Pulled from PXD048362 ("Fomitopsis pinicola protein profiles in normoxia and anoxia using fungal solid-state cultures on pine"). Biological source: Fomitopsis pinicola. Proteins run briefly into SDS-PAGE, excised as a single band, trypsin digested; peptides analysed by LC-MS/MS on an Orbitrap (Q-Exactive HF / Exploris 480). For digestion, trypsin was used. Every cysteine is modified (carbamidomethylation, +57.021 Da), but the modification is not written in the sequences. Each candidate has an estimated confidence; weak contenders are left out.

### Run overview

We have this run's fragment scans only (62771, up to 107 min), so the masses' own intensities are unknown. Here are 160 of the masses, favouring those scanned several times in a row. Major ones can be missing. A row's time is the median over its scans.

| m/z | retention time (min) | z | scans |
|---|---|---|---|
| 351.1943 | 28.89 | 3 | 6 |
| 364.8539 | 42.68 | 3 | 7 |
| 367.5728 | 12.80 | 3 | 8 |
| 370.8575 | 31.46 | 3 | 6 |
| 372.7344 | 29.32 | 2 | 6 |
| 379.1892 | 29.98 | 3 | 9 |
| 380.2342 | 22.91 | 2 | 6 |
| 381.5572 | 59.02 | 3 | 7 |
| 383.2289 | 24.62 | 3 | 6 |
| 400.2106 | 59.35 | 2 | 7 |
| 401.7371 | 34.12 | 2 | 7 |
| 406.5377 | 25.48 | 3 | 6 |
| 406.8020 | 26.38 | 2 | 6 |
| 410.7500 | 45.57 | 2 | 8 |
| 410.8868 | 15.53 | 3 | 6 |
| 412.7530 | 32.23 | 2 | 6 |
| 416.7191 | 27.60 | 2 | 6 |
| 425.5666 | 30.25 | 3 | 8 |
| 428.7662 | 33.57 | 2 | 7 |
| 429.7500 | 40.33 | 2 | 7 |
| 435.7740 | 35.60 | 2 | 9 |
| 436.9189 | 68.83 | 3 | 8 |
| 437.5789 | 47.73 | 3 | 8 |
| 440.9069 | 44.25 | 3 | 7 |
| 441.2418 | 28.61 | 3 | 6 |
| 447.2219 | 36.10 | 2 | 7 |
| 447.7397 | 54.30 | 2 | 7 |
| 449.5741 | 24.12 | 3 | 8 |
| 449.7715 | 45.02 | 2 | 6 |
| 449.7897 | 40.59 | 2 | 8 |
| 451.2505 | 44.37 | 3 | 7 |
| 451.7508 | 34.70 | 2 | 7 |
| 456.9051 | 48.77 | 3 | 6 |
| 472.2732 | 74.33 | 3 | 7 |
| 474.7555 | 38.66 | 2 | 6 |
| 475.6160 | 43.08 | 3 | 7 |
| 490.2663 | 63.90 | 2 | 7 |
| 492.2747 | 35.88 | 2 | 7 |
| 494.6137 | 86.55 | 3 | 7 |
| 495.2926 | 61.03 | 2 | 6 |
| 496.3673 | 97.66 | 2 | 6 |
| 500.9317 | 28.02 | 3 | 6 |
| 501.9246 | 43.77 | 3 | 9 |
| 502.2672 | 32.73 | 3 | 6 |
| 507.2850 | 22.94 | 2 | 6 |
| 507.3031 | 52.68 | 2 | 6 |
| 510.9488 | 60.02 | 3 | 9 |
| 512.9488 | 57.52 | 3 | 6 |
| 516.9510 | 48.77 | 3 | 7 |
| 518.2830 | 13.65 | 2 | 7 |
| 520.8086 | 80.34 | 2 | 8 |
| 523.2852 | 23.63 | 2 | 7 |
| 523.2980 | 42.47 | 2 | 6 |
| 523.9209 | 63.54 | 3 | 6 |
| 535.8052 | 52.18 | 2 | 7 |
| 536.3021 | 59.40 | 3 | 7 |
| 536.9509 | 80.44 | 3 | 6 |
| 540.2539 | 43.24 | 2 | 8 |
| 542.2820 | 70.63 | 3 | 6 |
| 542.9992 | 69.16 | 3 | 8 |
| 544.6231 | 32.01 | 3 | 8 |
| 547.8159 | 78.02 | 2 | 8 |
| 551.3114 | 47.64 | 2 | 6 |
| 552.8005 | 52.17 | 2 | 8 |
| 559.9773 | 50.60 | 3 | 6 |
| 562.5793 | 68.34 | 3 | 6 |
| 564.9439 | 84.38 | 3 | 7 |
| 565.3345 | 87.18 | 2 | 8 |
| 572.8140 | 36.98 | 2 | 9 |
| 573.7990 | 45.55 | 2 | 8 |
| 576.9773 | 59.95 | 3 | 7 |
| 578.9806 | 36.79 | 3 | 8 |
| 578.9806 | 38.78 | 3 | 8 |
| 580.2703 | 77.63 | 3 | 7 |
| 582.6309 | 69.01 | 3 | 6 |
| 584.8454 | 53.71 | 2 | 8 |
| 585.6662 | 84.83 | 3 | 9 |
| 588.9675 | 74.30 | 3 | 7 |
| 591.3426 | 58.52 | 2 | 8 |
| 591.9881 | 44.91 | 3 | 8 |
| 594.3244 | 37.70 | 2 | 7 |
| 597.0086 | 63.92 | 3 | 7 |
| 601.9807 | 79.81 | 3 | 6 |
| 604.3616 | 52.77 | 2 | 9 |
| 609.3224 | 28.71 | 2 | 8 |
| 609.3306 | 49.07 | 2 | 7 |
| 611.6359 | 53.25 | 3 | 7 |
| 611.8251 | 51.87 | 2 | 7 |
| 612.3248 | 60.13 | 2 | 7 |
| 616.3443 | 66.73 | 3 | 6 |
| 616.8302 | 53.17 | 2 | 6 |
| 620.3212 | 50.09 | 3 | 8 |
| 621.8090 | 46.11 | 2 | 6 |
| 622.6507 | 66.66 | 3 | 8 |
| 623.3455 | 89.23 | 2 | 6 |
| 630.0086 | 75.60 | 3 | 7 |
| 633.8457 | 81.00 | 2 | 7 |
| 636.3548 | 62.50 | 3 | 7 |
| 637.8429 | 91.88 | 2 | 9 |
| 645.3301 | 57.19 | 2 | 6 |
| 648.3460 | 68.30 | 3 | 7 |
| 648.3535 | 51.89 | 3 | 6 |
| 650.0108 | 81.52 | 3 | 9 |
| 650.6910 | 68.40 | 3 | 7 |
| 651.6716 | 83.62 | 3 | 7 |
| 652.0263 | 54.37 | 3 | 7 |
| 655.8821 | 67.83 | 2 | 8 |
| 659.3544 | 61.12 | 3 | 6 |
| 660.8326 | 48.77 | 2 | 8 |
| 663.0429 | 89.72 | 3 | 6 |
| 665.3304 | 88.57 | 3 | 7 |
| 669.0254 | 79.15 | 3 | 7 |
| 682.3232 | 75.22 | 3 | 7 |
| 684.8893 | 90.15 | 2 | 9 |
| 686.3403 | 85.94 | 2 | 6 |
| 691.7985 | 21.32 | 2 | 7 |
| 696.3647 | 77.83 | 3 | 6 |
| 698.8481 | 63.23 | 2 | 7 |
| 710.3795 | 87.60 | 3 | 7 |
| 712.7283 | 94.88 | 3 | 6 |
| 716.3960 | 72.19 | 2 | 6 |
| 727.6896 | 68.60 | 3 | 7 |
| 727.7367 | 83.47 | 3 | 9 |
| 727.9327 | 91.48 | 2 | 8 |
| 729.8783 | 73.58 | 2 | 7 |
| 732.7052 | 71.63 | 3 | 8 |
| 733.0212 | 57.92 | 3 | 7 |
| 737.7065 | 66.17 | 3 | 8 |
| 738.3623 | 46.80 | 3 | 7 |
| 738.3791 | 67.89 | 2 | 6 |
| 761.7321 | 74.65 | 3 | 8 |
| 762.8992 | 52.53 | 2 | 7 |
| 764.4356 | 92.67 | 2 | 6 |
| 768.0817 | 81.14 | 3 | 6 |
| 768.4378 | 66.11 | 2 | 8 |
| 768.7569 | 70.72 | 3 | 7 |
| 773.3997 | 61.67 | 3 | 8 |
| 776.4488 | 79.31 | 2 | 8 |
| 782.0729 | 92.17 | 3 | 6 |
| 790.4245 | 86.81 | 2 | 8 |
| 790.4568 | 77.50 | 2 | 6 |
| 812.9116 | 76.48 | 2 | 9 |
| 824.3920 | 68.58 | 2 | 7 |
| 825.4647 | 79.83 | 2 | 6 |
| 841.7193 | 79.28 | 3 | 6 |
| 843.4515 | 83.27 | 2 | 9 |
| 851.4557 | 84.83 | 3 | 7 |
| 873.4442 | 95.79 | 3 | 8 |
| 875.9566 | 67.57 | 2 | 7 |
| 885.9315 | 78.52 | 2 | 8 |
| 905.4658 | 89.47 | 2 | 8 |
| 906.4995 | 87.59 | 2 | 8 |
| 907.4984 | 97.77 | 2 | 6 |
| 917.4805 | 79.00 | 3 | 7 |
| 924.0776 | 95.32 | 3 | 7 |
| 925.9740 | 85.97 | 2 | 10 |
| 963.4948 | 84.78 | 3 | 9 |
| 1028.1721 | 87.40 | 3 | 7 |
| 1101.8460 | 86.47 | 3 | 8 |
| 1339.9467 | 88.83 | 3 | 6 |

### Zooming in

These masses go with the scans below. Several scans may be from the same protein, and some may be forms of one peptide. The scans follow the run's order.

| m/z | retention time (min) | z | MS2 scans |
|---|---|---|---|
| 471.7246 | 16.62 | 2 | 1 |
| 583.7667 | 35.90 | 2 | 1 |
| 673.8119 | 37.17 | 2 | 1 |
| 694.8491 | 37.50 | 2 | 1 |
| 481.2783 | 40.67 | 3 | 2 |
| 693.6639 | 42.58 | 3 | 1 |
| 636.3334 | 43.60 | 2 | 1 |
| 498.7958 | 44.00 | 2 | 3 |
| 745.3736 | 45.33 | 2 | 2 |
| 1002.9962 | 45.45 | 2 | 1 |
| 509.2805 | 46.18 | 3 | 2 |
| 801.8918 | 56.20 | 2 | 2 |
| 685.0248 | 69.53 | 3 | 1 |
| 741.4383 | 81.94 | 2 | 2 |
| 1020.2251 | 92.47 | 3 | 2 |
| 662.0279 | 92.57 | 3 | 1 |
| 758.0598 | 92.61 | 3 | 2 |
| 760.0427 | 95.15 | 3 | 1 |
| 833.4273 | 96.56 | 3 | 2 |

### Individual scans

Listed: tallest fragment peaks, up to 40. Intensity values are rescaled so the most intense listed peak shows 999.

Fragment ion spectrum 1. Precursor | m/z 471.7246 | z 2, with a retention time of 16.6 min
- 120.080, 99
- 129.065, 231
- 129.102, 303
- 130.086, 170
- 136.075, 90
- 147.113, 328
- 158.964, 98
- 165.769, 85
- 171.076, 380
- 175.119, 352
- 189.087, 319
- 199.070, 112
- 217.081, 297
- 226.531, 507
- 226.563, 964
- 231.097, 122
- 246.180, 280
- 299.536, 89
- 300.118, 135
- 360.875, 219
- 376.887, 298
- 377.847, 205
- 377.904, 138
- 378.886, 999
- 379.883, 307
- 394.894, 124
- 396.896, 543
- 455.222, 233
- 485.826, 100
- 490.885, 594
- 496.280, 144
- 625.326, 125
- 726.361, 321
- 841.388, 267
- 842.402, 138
Peak labels:
147.113	y(1)
246.180	y(2)
496.280	y(4)
625.326	y(5)
726.361	y(6)
841.388	y(7)
217.081	b(2)
129.102	y(1)-H2O
130.086	y(1)-NH3
199.070	b(2)-H2O
300.118	b(3)-H2O
189.087	a(2)
136.075	immonium Y
Top candidate: TDTESYVK 99%

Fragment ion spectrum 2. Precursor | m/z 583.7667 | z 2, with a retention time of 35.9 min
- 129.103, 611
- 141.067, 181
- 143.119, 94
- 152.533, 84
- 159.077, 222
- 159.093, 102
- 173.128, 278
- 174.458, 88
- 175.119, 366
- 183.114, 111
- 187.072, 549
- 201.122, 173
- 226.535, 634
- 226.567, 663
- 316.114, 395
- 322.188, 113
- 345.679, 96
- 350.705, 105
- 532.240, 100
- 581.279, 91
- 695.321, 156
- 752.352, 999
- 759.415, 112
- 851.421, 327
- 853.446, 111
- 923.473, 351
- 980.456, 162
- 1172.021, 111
Peak labels:
175.119	y(1)
322.188	y(2)
752.352	y(6)
851.421	y(7)
980.456	y(8)
187.072	b(2)
316.114	b(3)
159.077	a(2)
Top candidate: ADEVGNCVFR 99%

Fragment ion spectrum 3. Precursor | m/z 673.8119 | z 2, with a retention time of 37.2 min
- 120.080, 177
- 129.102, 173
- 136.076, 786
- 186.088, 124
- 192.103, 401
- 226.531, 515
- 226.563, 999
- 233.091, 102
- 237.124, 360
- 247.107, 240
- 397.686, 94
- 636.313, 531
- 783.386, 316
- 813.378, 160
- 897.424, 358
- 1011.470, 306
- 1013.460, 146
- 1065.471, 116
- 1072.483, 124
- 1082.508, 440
Peak labels:
636.313	y(6)
783.386	y(7)
897.424	y(8)
1011.470	y(9)
1082.508	y(10)
1065.471	y(10)-NH3
247.107	b(2)-H2O
237.124	a(2)
186.088	internal AN
120.080	immonium F
136.076	immonium Y
Top candidate: YTANNFSATMAR 90%

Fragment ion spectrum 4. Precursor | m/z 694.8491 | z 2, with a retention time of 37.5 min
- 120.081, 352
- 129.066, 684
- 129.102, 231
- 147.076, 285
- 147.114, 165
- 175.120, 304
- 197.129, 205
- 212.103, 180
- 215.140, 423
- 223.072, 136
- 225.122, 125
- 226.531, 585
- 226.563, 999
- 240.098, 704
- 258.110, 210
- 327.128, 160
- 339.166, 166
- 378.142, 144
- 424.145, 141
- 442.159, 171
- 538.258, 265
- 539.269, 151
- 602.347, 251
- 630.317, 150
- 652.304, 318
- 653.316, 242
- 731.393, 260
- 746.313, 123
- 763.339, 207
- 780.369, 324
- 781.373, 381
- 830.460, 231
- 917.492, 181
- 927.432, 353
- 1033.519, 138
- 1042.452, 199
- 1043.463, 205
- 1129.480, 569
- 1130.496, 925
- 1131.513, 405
Peak labels:
147.114	y(1)
602.347	y(6)
731.393	y(7)
830.460	y(8)
917.492	y(9)
630.317	y(12)^2
129.102	y(1)-H2O
225.122	b(2)-H2O
339.166	b(3)-H2O
215.140	a(2)
Top candidate: ELNDSVEGEAVVK 99%
Likely co-fragmented peptide: EQSDFQNSFER [z=2] - y(1) 175.120, b(2) 258.110, y(4) 538.258, y(5) 652.304, y(7) 927.432, y(8) 1042.452

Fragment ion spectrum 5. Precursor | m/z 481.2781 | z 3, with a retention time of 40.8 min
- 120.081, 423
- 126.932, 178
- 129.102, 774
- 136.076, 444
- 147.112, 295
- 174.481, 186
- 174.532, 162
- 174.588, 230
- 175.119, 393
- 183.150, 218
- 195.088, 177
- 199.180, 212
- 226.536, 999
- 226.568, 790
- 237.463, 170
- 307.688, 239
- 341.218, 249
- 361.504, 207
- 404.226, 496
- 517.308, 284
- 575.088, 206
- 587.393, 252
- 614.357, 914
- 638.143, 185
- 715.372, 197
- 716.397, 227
Peak labels:
175.119	y(1)
404.226	y(4)
517.308	y(5)
614.357	y(6)
307.688	y(6)^2
715.372	b(6)
199.180	a(2)
Top candidate: ILKECALPLTGAR 90%

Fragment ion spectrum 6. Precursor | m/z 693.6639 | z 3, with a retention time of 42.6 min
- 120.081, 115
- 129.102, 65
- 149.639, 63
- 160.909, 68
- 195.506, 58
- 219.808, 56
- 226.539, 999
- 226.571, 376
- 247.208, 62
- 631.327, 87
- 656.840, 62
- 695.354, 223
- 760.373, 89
Peak labels:
631.327	y(5)
760.373	y(6)
129.102	b(2)^2
120.081	immonium F
Top candidate: KKIDEENFDEAEAQAWR 60%

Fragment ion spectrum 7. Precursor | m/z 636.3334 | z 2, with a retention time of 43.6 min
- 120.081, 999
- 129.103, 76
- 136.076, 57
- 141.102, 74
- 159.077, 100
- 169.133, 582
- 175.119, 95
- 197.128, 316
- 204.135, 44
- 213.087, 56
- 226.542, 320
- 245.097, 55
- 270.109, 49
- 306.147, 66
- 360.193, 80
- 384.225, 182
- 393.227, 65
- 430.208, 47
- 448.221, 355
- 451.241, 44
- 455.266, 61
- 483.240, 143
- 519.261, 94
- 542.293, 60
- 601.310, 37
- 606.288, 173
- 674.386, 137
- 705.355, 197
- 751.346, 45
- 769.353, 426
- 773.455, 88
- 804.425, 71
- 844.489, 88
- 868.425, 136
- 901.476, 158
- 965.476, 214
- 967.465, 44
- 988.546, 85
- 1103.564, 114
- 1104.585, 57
Peak labels:
175.119	y(1)
674.386	y(6)
773.455	y(7)
844.489	y(8)
988.546	y(10)
1103.564	y(11)
141.102	a(2)
Top candidate: APDGSAVTVDALR 90%
Likely co-fragmented peptide: TGFPVYSAPM(ox)GK [z=2] - b(2) 159.077, y(2) 204.135, b(3) 306.147, y(4) 448.221, y(5) 519.261, y(7) 769.353, y(8) 868.425, y(9) 965.476

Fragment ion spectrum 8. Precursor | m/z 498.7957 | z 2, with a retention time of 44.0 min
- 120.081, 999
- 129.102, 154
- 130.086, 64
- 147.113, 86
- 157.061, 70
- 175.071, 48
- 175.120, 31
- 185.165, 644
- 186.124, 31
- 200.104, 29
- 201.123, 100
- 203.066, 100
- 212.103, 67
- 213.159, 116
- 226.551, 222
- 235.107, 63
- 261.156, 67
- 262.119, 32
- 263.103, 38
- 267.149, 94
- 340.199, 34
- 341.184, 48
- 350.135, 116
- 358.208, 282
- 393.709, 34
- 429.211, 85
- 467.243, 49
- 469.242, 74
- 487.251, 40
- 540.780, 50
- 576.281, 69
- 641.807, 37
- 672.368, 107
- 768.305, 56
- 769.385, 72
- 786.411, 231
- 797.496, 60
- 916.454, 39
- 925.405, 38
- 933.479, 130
Peak labels:
175.120	y(1)
797.496	y(7)
200.104	b(2)
Top candidate: AQEAVPLLR 85%
Likely co-fragmented peptide: LVSDFFNGKEPNK [z=3] - y(1) 147.113, b(2) 213.159, y(2) 261.156, y(3) 358.208, y(4) 487.251, y(6) 672.368, y(7) 786.411, y(8) 933.479

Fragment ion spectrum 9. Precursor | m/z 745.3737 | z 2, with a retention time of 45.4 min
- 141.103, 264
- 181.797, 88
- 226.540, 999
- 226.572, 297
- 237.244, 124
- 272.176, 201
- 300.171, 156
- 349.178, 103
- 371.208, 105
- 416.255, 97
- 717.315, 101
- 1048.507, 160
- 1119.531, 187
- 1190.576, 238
Peak labels:
349.178	y(3)
1048.507	y(10)
1119.531	y(11)
1190.576	y(12)
300.171	b(2)
371.208	b(3)
272.176	a(2)
Top candidate: LWAASGQNALESSR 90%

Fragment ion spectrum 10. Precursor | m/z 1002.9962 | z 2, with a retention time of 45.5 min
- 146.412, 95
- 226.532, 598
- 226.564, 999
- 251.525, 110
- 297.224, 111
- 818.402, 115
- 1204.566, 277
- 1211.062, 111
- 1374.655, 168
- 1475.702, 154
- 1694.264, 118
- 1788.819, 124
Peak labels:
818.402	y(9)
1204.566	y(13)
1374.655	y(15)
1475.702	y(16)
Top candidate: EVTSLTAVSNNAGSGENGLGK 60%

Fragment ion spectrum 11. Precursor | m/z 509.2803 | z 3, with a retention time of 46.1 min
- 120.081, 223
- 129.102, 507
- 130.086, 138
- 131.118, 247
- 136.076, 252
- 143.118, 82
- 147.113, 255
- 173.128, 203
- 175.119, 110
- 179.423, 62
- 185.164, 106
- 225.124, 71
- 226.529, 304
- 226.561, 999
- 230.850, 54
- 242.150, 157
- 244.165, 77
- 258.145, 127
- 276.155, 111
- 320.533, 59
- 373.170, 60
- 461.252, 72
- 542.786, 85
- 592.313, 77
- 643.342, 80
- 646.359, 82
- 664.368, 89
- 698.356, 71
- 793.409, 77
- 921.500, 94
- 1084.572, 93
Peak labels:
147.113	y(1)
276.155	y(2)
664.368	y(6)
793.409	y(7)
921.500	y(8)
461.252	y(8)^2
1084.572	y(9)
542.786	y(9)^2
592.313	y(10)^2
242.150	b(2)
129.102	y(1)-H2O
130.086	y(1)-NH3
258.145	y(2)-H2O
646.359	y(6)-H2O
698.356	y(12)-NH3^2
225.124	b(2)-NH3
120.081	immonium F
136.076	immonium Y
Top candidate: LQTVYKEFAAVEK 99%

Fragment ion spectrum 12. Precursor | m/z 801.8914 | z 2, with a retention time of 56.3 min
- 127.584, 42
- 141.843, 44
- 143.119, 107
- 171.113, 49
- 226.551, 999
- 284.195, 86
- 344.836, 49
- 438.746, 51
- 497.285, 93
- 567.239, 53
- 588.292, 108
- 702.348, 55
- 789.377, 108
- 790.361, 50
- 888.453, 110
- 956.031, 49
Peak labels:
588.292	y(5)
702.348	y(6)
789.377	y(7)
888.453	y(8)
171.113	b(2)
143.119	a(2)
Top candidate: GIGGAMDLVSNPDQTK 90%

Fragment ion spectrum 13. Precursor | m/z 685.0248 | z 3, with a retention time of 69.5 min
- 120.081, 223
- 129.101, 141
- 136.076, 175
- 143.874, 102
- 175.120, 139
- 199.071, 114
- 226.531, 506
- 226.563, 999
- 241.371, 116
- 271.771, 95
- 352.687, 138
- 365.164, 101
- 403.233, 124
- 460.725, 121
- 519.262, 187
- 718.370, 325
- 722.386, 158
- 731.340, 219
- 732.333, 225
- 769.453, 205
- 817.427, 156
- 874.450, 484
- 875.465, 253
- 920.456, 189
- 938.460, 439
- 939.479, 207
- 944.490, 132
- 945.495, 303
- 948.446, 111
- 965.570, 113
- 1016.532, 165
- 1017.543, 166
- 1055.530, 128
Peak labels:
175.120	y(1)
403.233	y(3)
718.370	y(6)
817.427	y(7)
874.450	y(8)
945.495	y(9)
1016.532	y(10)
722.386	b(7)
938.460	b(9)
519.262	b(10)^2
352.687	b(7)-H2O^2
920.456	b(9)-H2O
460.725	b(9)-H2O^2
1017.543	y(10)+i
Top candidate: HAGELTLSEVAAGVTVDEVR 90%

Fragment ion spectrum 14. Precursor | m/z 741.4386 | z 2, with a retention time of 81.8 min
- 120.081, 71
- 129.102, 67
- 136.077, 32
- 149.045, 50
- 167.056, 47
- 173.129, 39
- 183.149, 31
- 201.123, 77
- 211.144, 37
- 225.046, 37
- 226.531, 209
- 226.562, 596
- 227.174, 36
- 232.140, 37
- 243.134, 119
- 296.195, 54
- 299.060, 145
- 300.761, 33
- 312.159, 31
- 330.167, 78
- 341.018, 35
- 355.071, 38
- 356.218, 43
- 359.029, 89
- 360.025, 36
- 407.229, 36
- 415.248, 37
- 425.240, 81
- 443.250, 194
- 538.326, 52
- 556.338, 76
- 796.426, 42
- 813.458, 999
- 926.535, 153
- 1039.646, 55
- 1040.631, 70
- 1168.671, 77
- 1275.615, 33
Peak labels:
232.140	y(2)
813.458	y(8)
407.229	y(8)^2
926.535	y(9)
1039.646	y(10)
1168.671	y(11)
201.123	b(2)
443.250	b(4)
556.338	b(5)
796.426	y(8)-NH3
296.195	b(3)-H2O
425.240	b(4)-H2O
538.326	b(5)-H2O
173.129	a(2)
183.149	internal IP-CO
211.144	internal IP
227.174	internal LI
243.134	internal LE
330.167	internal SLE
356.218	internal LEL
Top candidate: ISLELIPQGSLVGR 90%

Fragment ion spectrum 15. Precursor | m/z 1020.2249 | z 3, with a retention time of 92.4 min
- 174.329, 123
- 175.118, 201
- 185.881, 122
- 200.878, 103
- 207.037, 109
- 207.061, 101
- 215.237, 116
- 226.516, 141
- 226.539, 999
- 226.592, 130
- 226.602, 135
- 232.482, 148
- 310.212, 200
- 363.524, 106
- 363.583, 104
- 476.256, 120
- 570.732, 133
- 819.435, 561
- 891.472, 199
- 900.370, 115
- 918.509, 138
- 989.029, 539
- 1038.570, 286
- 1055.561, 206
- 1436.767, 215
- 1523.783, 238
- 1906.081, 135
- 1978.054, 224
Peak labels:
175.118	y(1)
819.435	y(7)
918.509	y(8)
1055.561	y(9)
1436.767	y(13)
1523.783	y(14)
989.029	y(19)^2
1038.570	y(20)^2
310.212	b(3)-H2O
Top candidate: LTIVEAENIVPVGSISPNAVHVPGIYVDR 90%

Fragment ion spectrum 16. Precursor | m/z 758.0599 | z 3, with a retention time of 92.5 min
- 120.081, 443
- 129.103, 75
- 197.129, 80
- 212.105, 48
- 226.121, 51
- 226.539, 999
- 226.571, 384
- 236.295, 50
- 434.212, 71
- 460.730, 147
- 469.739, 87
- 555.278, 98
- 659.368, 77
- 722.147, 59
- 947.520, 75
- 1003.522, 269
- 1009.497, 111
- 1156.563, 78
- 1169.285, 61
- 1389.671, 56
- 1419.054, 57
Peak labels:
659.368	y(6)
1003.522	y(10)
555.278	b(6)
1009.497	b(11)
1156.563	b(12)
129.103	y(1)-H2O
120.081	immonium F
Top candidate: APTADVPNTAAFLGGMVAQEAIK 60%

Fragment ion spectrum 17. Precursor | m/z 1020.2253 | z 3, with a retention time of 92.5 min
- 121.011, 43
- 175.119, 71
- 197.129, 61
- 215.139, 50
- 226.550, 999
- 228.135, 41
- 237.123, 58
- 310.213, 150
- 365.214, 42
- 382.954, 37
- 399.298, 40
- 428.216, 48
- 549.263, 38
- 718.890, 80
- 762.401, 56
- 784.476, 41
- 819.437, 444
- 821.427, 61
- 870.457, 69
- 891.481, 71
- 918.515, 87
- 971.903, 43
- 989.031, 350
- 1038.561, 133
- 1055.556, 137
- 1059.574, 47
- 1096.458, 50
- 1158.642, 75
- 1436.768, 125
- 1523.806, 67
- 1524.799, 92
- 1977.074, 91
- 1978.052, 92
The same precursor as scan 15 and at about the same time. Shared peaks include that scan's y(1), y(7), y(9), y(13), y(14), y(19)^2 and y(20)^2.
Peak labels:
175.119	y(1)
819.437	y(7)
1055.556	y(9)
1436.768	y(13)
718.890	y(13)^2
1523.806	y(14)
762.401	y(14)^2
1977.074	y(19)
989.031	y(19)^2
1038.561	y(20)^2
215.139	b(2)
870.457	b(8)
197.129	b(2)-H2O
310.213	b(3)-H2O
228.135	internal NI
428.216	internal AENI
1524.799	y(14)+i
Top candidate: LTIVEAENIVPVGSISPNAVHVPGIYVDR 90%

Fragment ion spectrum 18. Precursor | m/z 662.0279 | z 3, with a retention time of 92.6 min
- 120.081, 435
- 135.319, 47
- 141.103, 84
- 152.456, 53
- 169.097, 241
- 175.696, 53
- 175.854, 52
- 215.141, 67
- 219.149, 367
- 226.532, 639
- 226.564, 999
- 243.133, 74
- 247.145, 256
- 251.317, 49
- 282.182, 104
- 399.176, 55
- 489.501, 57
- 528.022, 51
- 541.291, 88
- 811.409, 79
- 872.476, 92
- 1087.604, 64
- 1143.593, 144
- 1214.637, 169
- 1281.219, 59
Peak labels:
541.291	y(4)
872.476	y(7)
1143.593	y(10)
1214.637	y(11)
247.145	b(2)
219.149	a(2)
282.182	internal PAI
120.081	immonium F
Top candidate: FVLEPAIAGDVAFIHAWK 90%

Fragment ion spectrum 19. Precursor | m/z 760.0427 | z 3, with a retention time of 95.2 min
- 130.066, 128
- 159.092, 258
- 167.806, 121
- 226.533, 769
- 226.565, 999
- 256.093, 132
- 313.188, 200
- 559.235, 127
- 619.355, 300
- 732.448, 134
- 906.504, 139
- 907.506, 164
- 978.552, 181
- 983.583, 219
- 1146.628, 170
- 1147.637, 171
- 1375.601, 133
Peak labels:
619.355	y(5)
732.448	y(6)
906.504	y(8)
559.235	b(4)
159.092	immonium W
Top candidate: WGEWDADKEALASSLSIFPR 60%

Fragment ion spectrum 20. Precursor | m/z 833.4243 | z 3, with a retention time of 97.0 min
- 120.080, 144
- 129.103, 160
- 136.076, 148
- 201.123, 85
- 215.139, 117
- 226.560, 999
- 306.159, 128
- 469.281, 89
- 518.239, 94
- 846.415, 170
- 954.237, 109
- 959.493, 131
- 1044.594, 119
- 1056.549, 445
Peak labels:
306.159	y(2)
518.239	y(4)
846.415	y(8)
959.493	y(9)
1056.549	y(10)
215.139	b(2)
201.123	internal SL
120.080	immonium F
Top candidate: TLEAFVSAPDGPGSLPLSGALPDMR 90%

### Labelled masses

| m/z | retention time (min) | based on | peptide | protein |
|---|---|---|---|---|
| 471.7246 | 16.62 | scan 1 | TDTESYVK | NEDD8-activating enzyme E1 regulatory subunit (S8EB36) |
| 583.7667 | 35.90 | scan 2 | ADEVGNCVFR | Succinyl-CoA:3-ketoacid-coenzyme A transferase (S8ELX1) |
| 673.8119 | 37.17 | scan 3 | YTANNFSATMAR | Succinyl-CoA:3-ketoacid-coenzyme A transferase (S8ELX1) |
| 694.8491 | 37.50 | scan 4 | ELNDSVEGEAVVK | NEDD8-activating enzyme E1 regulatory subunit (S8EB36) |
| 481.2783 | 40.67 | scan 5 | ILKECALPLTGAR | Succinyl-CoA:3-ketoacid-coenzyme A transferase (S8ELX1) |
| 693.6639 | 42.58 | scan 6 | KKIDEENFDEAEAQAWR (uncertain) | NEDD8-activating enzyme E1 regulatory subunit (S8EB36), if the peptide is right |
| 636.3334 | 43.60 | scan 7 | APDGSAVTVDALR | NEDD8-activating enzyme E1 regulatory subunit (S8EB36) |
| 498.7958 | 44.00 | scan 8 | AQEAVPLLR | NEDD8-activating enzyme E1 regulatory subunit (S8EB36) |
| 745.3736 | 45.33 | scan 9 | LWAASGQNALESSR | NEDD8-activating enzyme E1 regulatory subunit (S8EB36) |
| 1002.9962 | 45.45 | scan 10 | EVTSLTAVSNNAGSGENGLGK (uncertain) | Succinyl-CoA:3-ketoacid-coenzyme A transferase (S8ELX1), if the peptide is right |
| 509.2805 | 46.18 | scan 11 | LQTVYKEFAAVEK | NEDD8-activating enzyme E1 regulatory subunit (S8EB36) |
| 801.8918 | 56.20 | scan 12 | GIGGAMDLVSNPDQTK | Succinyl-CoA:3-ketoacid-coenzyme A transferase (S8ELX1) |
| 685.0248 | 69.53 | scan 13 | HAGELTLSEVAAGVTVDEVR | Succinyl-CoA:3-ketoacid-coenzyme A transferase (S8ELX1) |
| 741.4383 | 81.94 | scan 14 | ISLELIPQGSLVGR | Succinyl-CoA:3-ketoacid-coenzyme A transferase (S8ELX1) |
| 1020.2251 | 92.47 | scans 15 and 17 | LTIVEAENIVPVGSISPNAVHVPGIYVDR | Succinyl-CoA:3-ketoacid-coenzyme A transferase (S8ELX1) |
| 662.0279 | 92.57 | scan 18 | FVLEPAIAGDVAFIHAWK | Succinyl-CoA:3-ketoacid-coenzyme A transferase (S8ELX1) |
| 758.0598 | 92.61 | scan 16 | APTADVPNTAAFLGGMVAQEAIK (uncertain) | NEDD8-activating enzyme E1 regulatory subunit (S8EB36), if the peptide is right |
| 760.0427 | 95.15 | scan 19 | WGEWDADKEALASSLSIFPR (uncertain) | NEDD8-activating enzyme E1 regulatory subunit (S8EB36), if the peptide is right |
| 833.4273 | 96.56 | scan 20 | TLEAFVSAPDGPGSLPLSGALPDMR | NEDD8-activating enzyme E1 regulatory subunit (S8EB36) |

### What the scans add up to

- Scans 1, 4, 7, 8, 9, 11 and 20: 7 peptides of NEDD8-activating enzyme E1 regulatory subunit (FOMPIDRAFT_62763, S8EB36, Fomitopsis schrenkii). These scans cover residues 36-49, 104-125, 329-374 and 445-457 of its 534 residues. Scans 6, 16 and 19 may belong here too.
- Scans 2, 3, 5, 12, 13, 14, 15, 17 and 18: 8 peptides of Succinyl-CoA:3-ketoacid-coenzyme A transferase (FOMPIDRAFT_158855, S8ELX1, Fomitopsis schrenkii). These scans cover residues 148-161, 217-256, 260-288, 446-461, 477-489 and 506-525 of its 541 residues. Scan 10 may belong here too.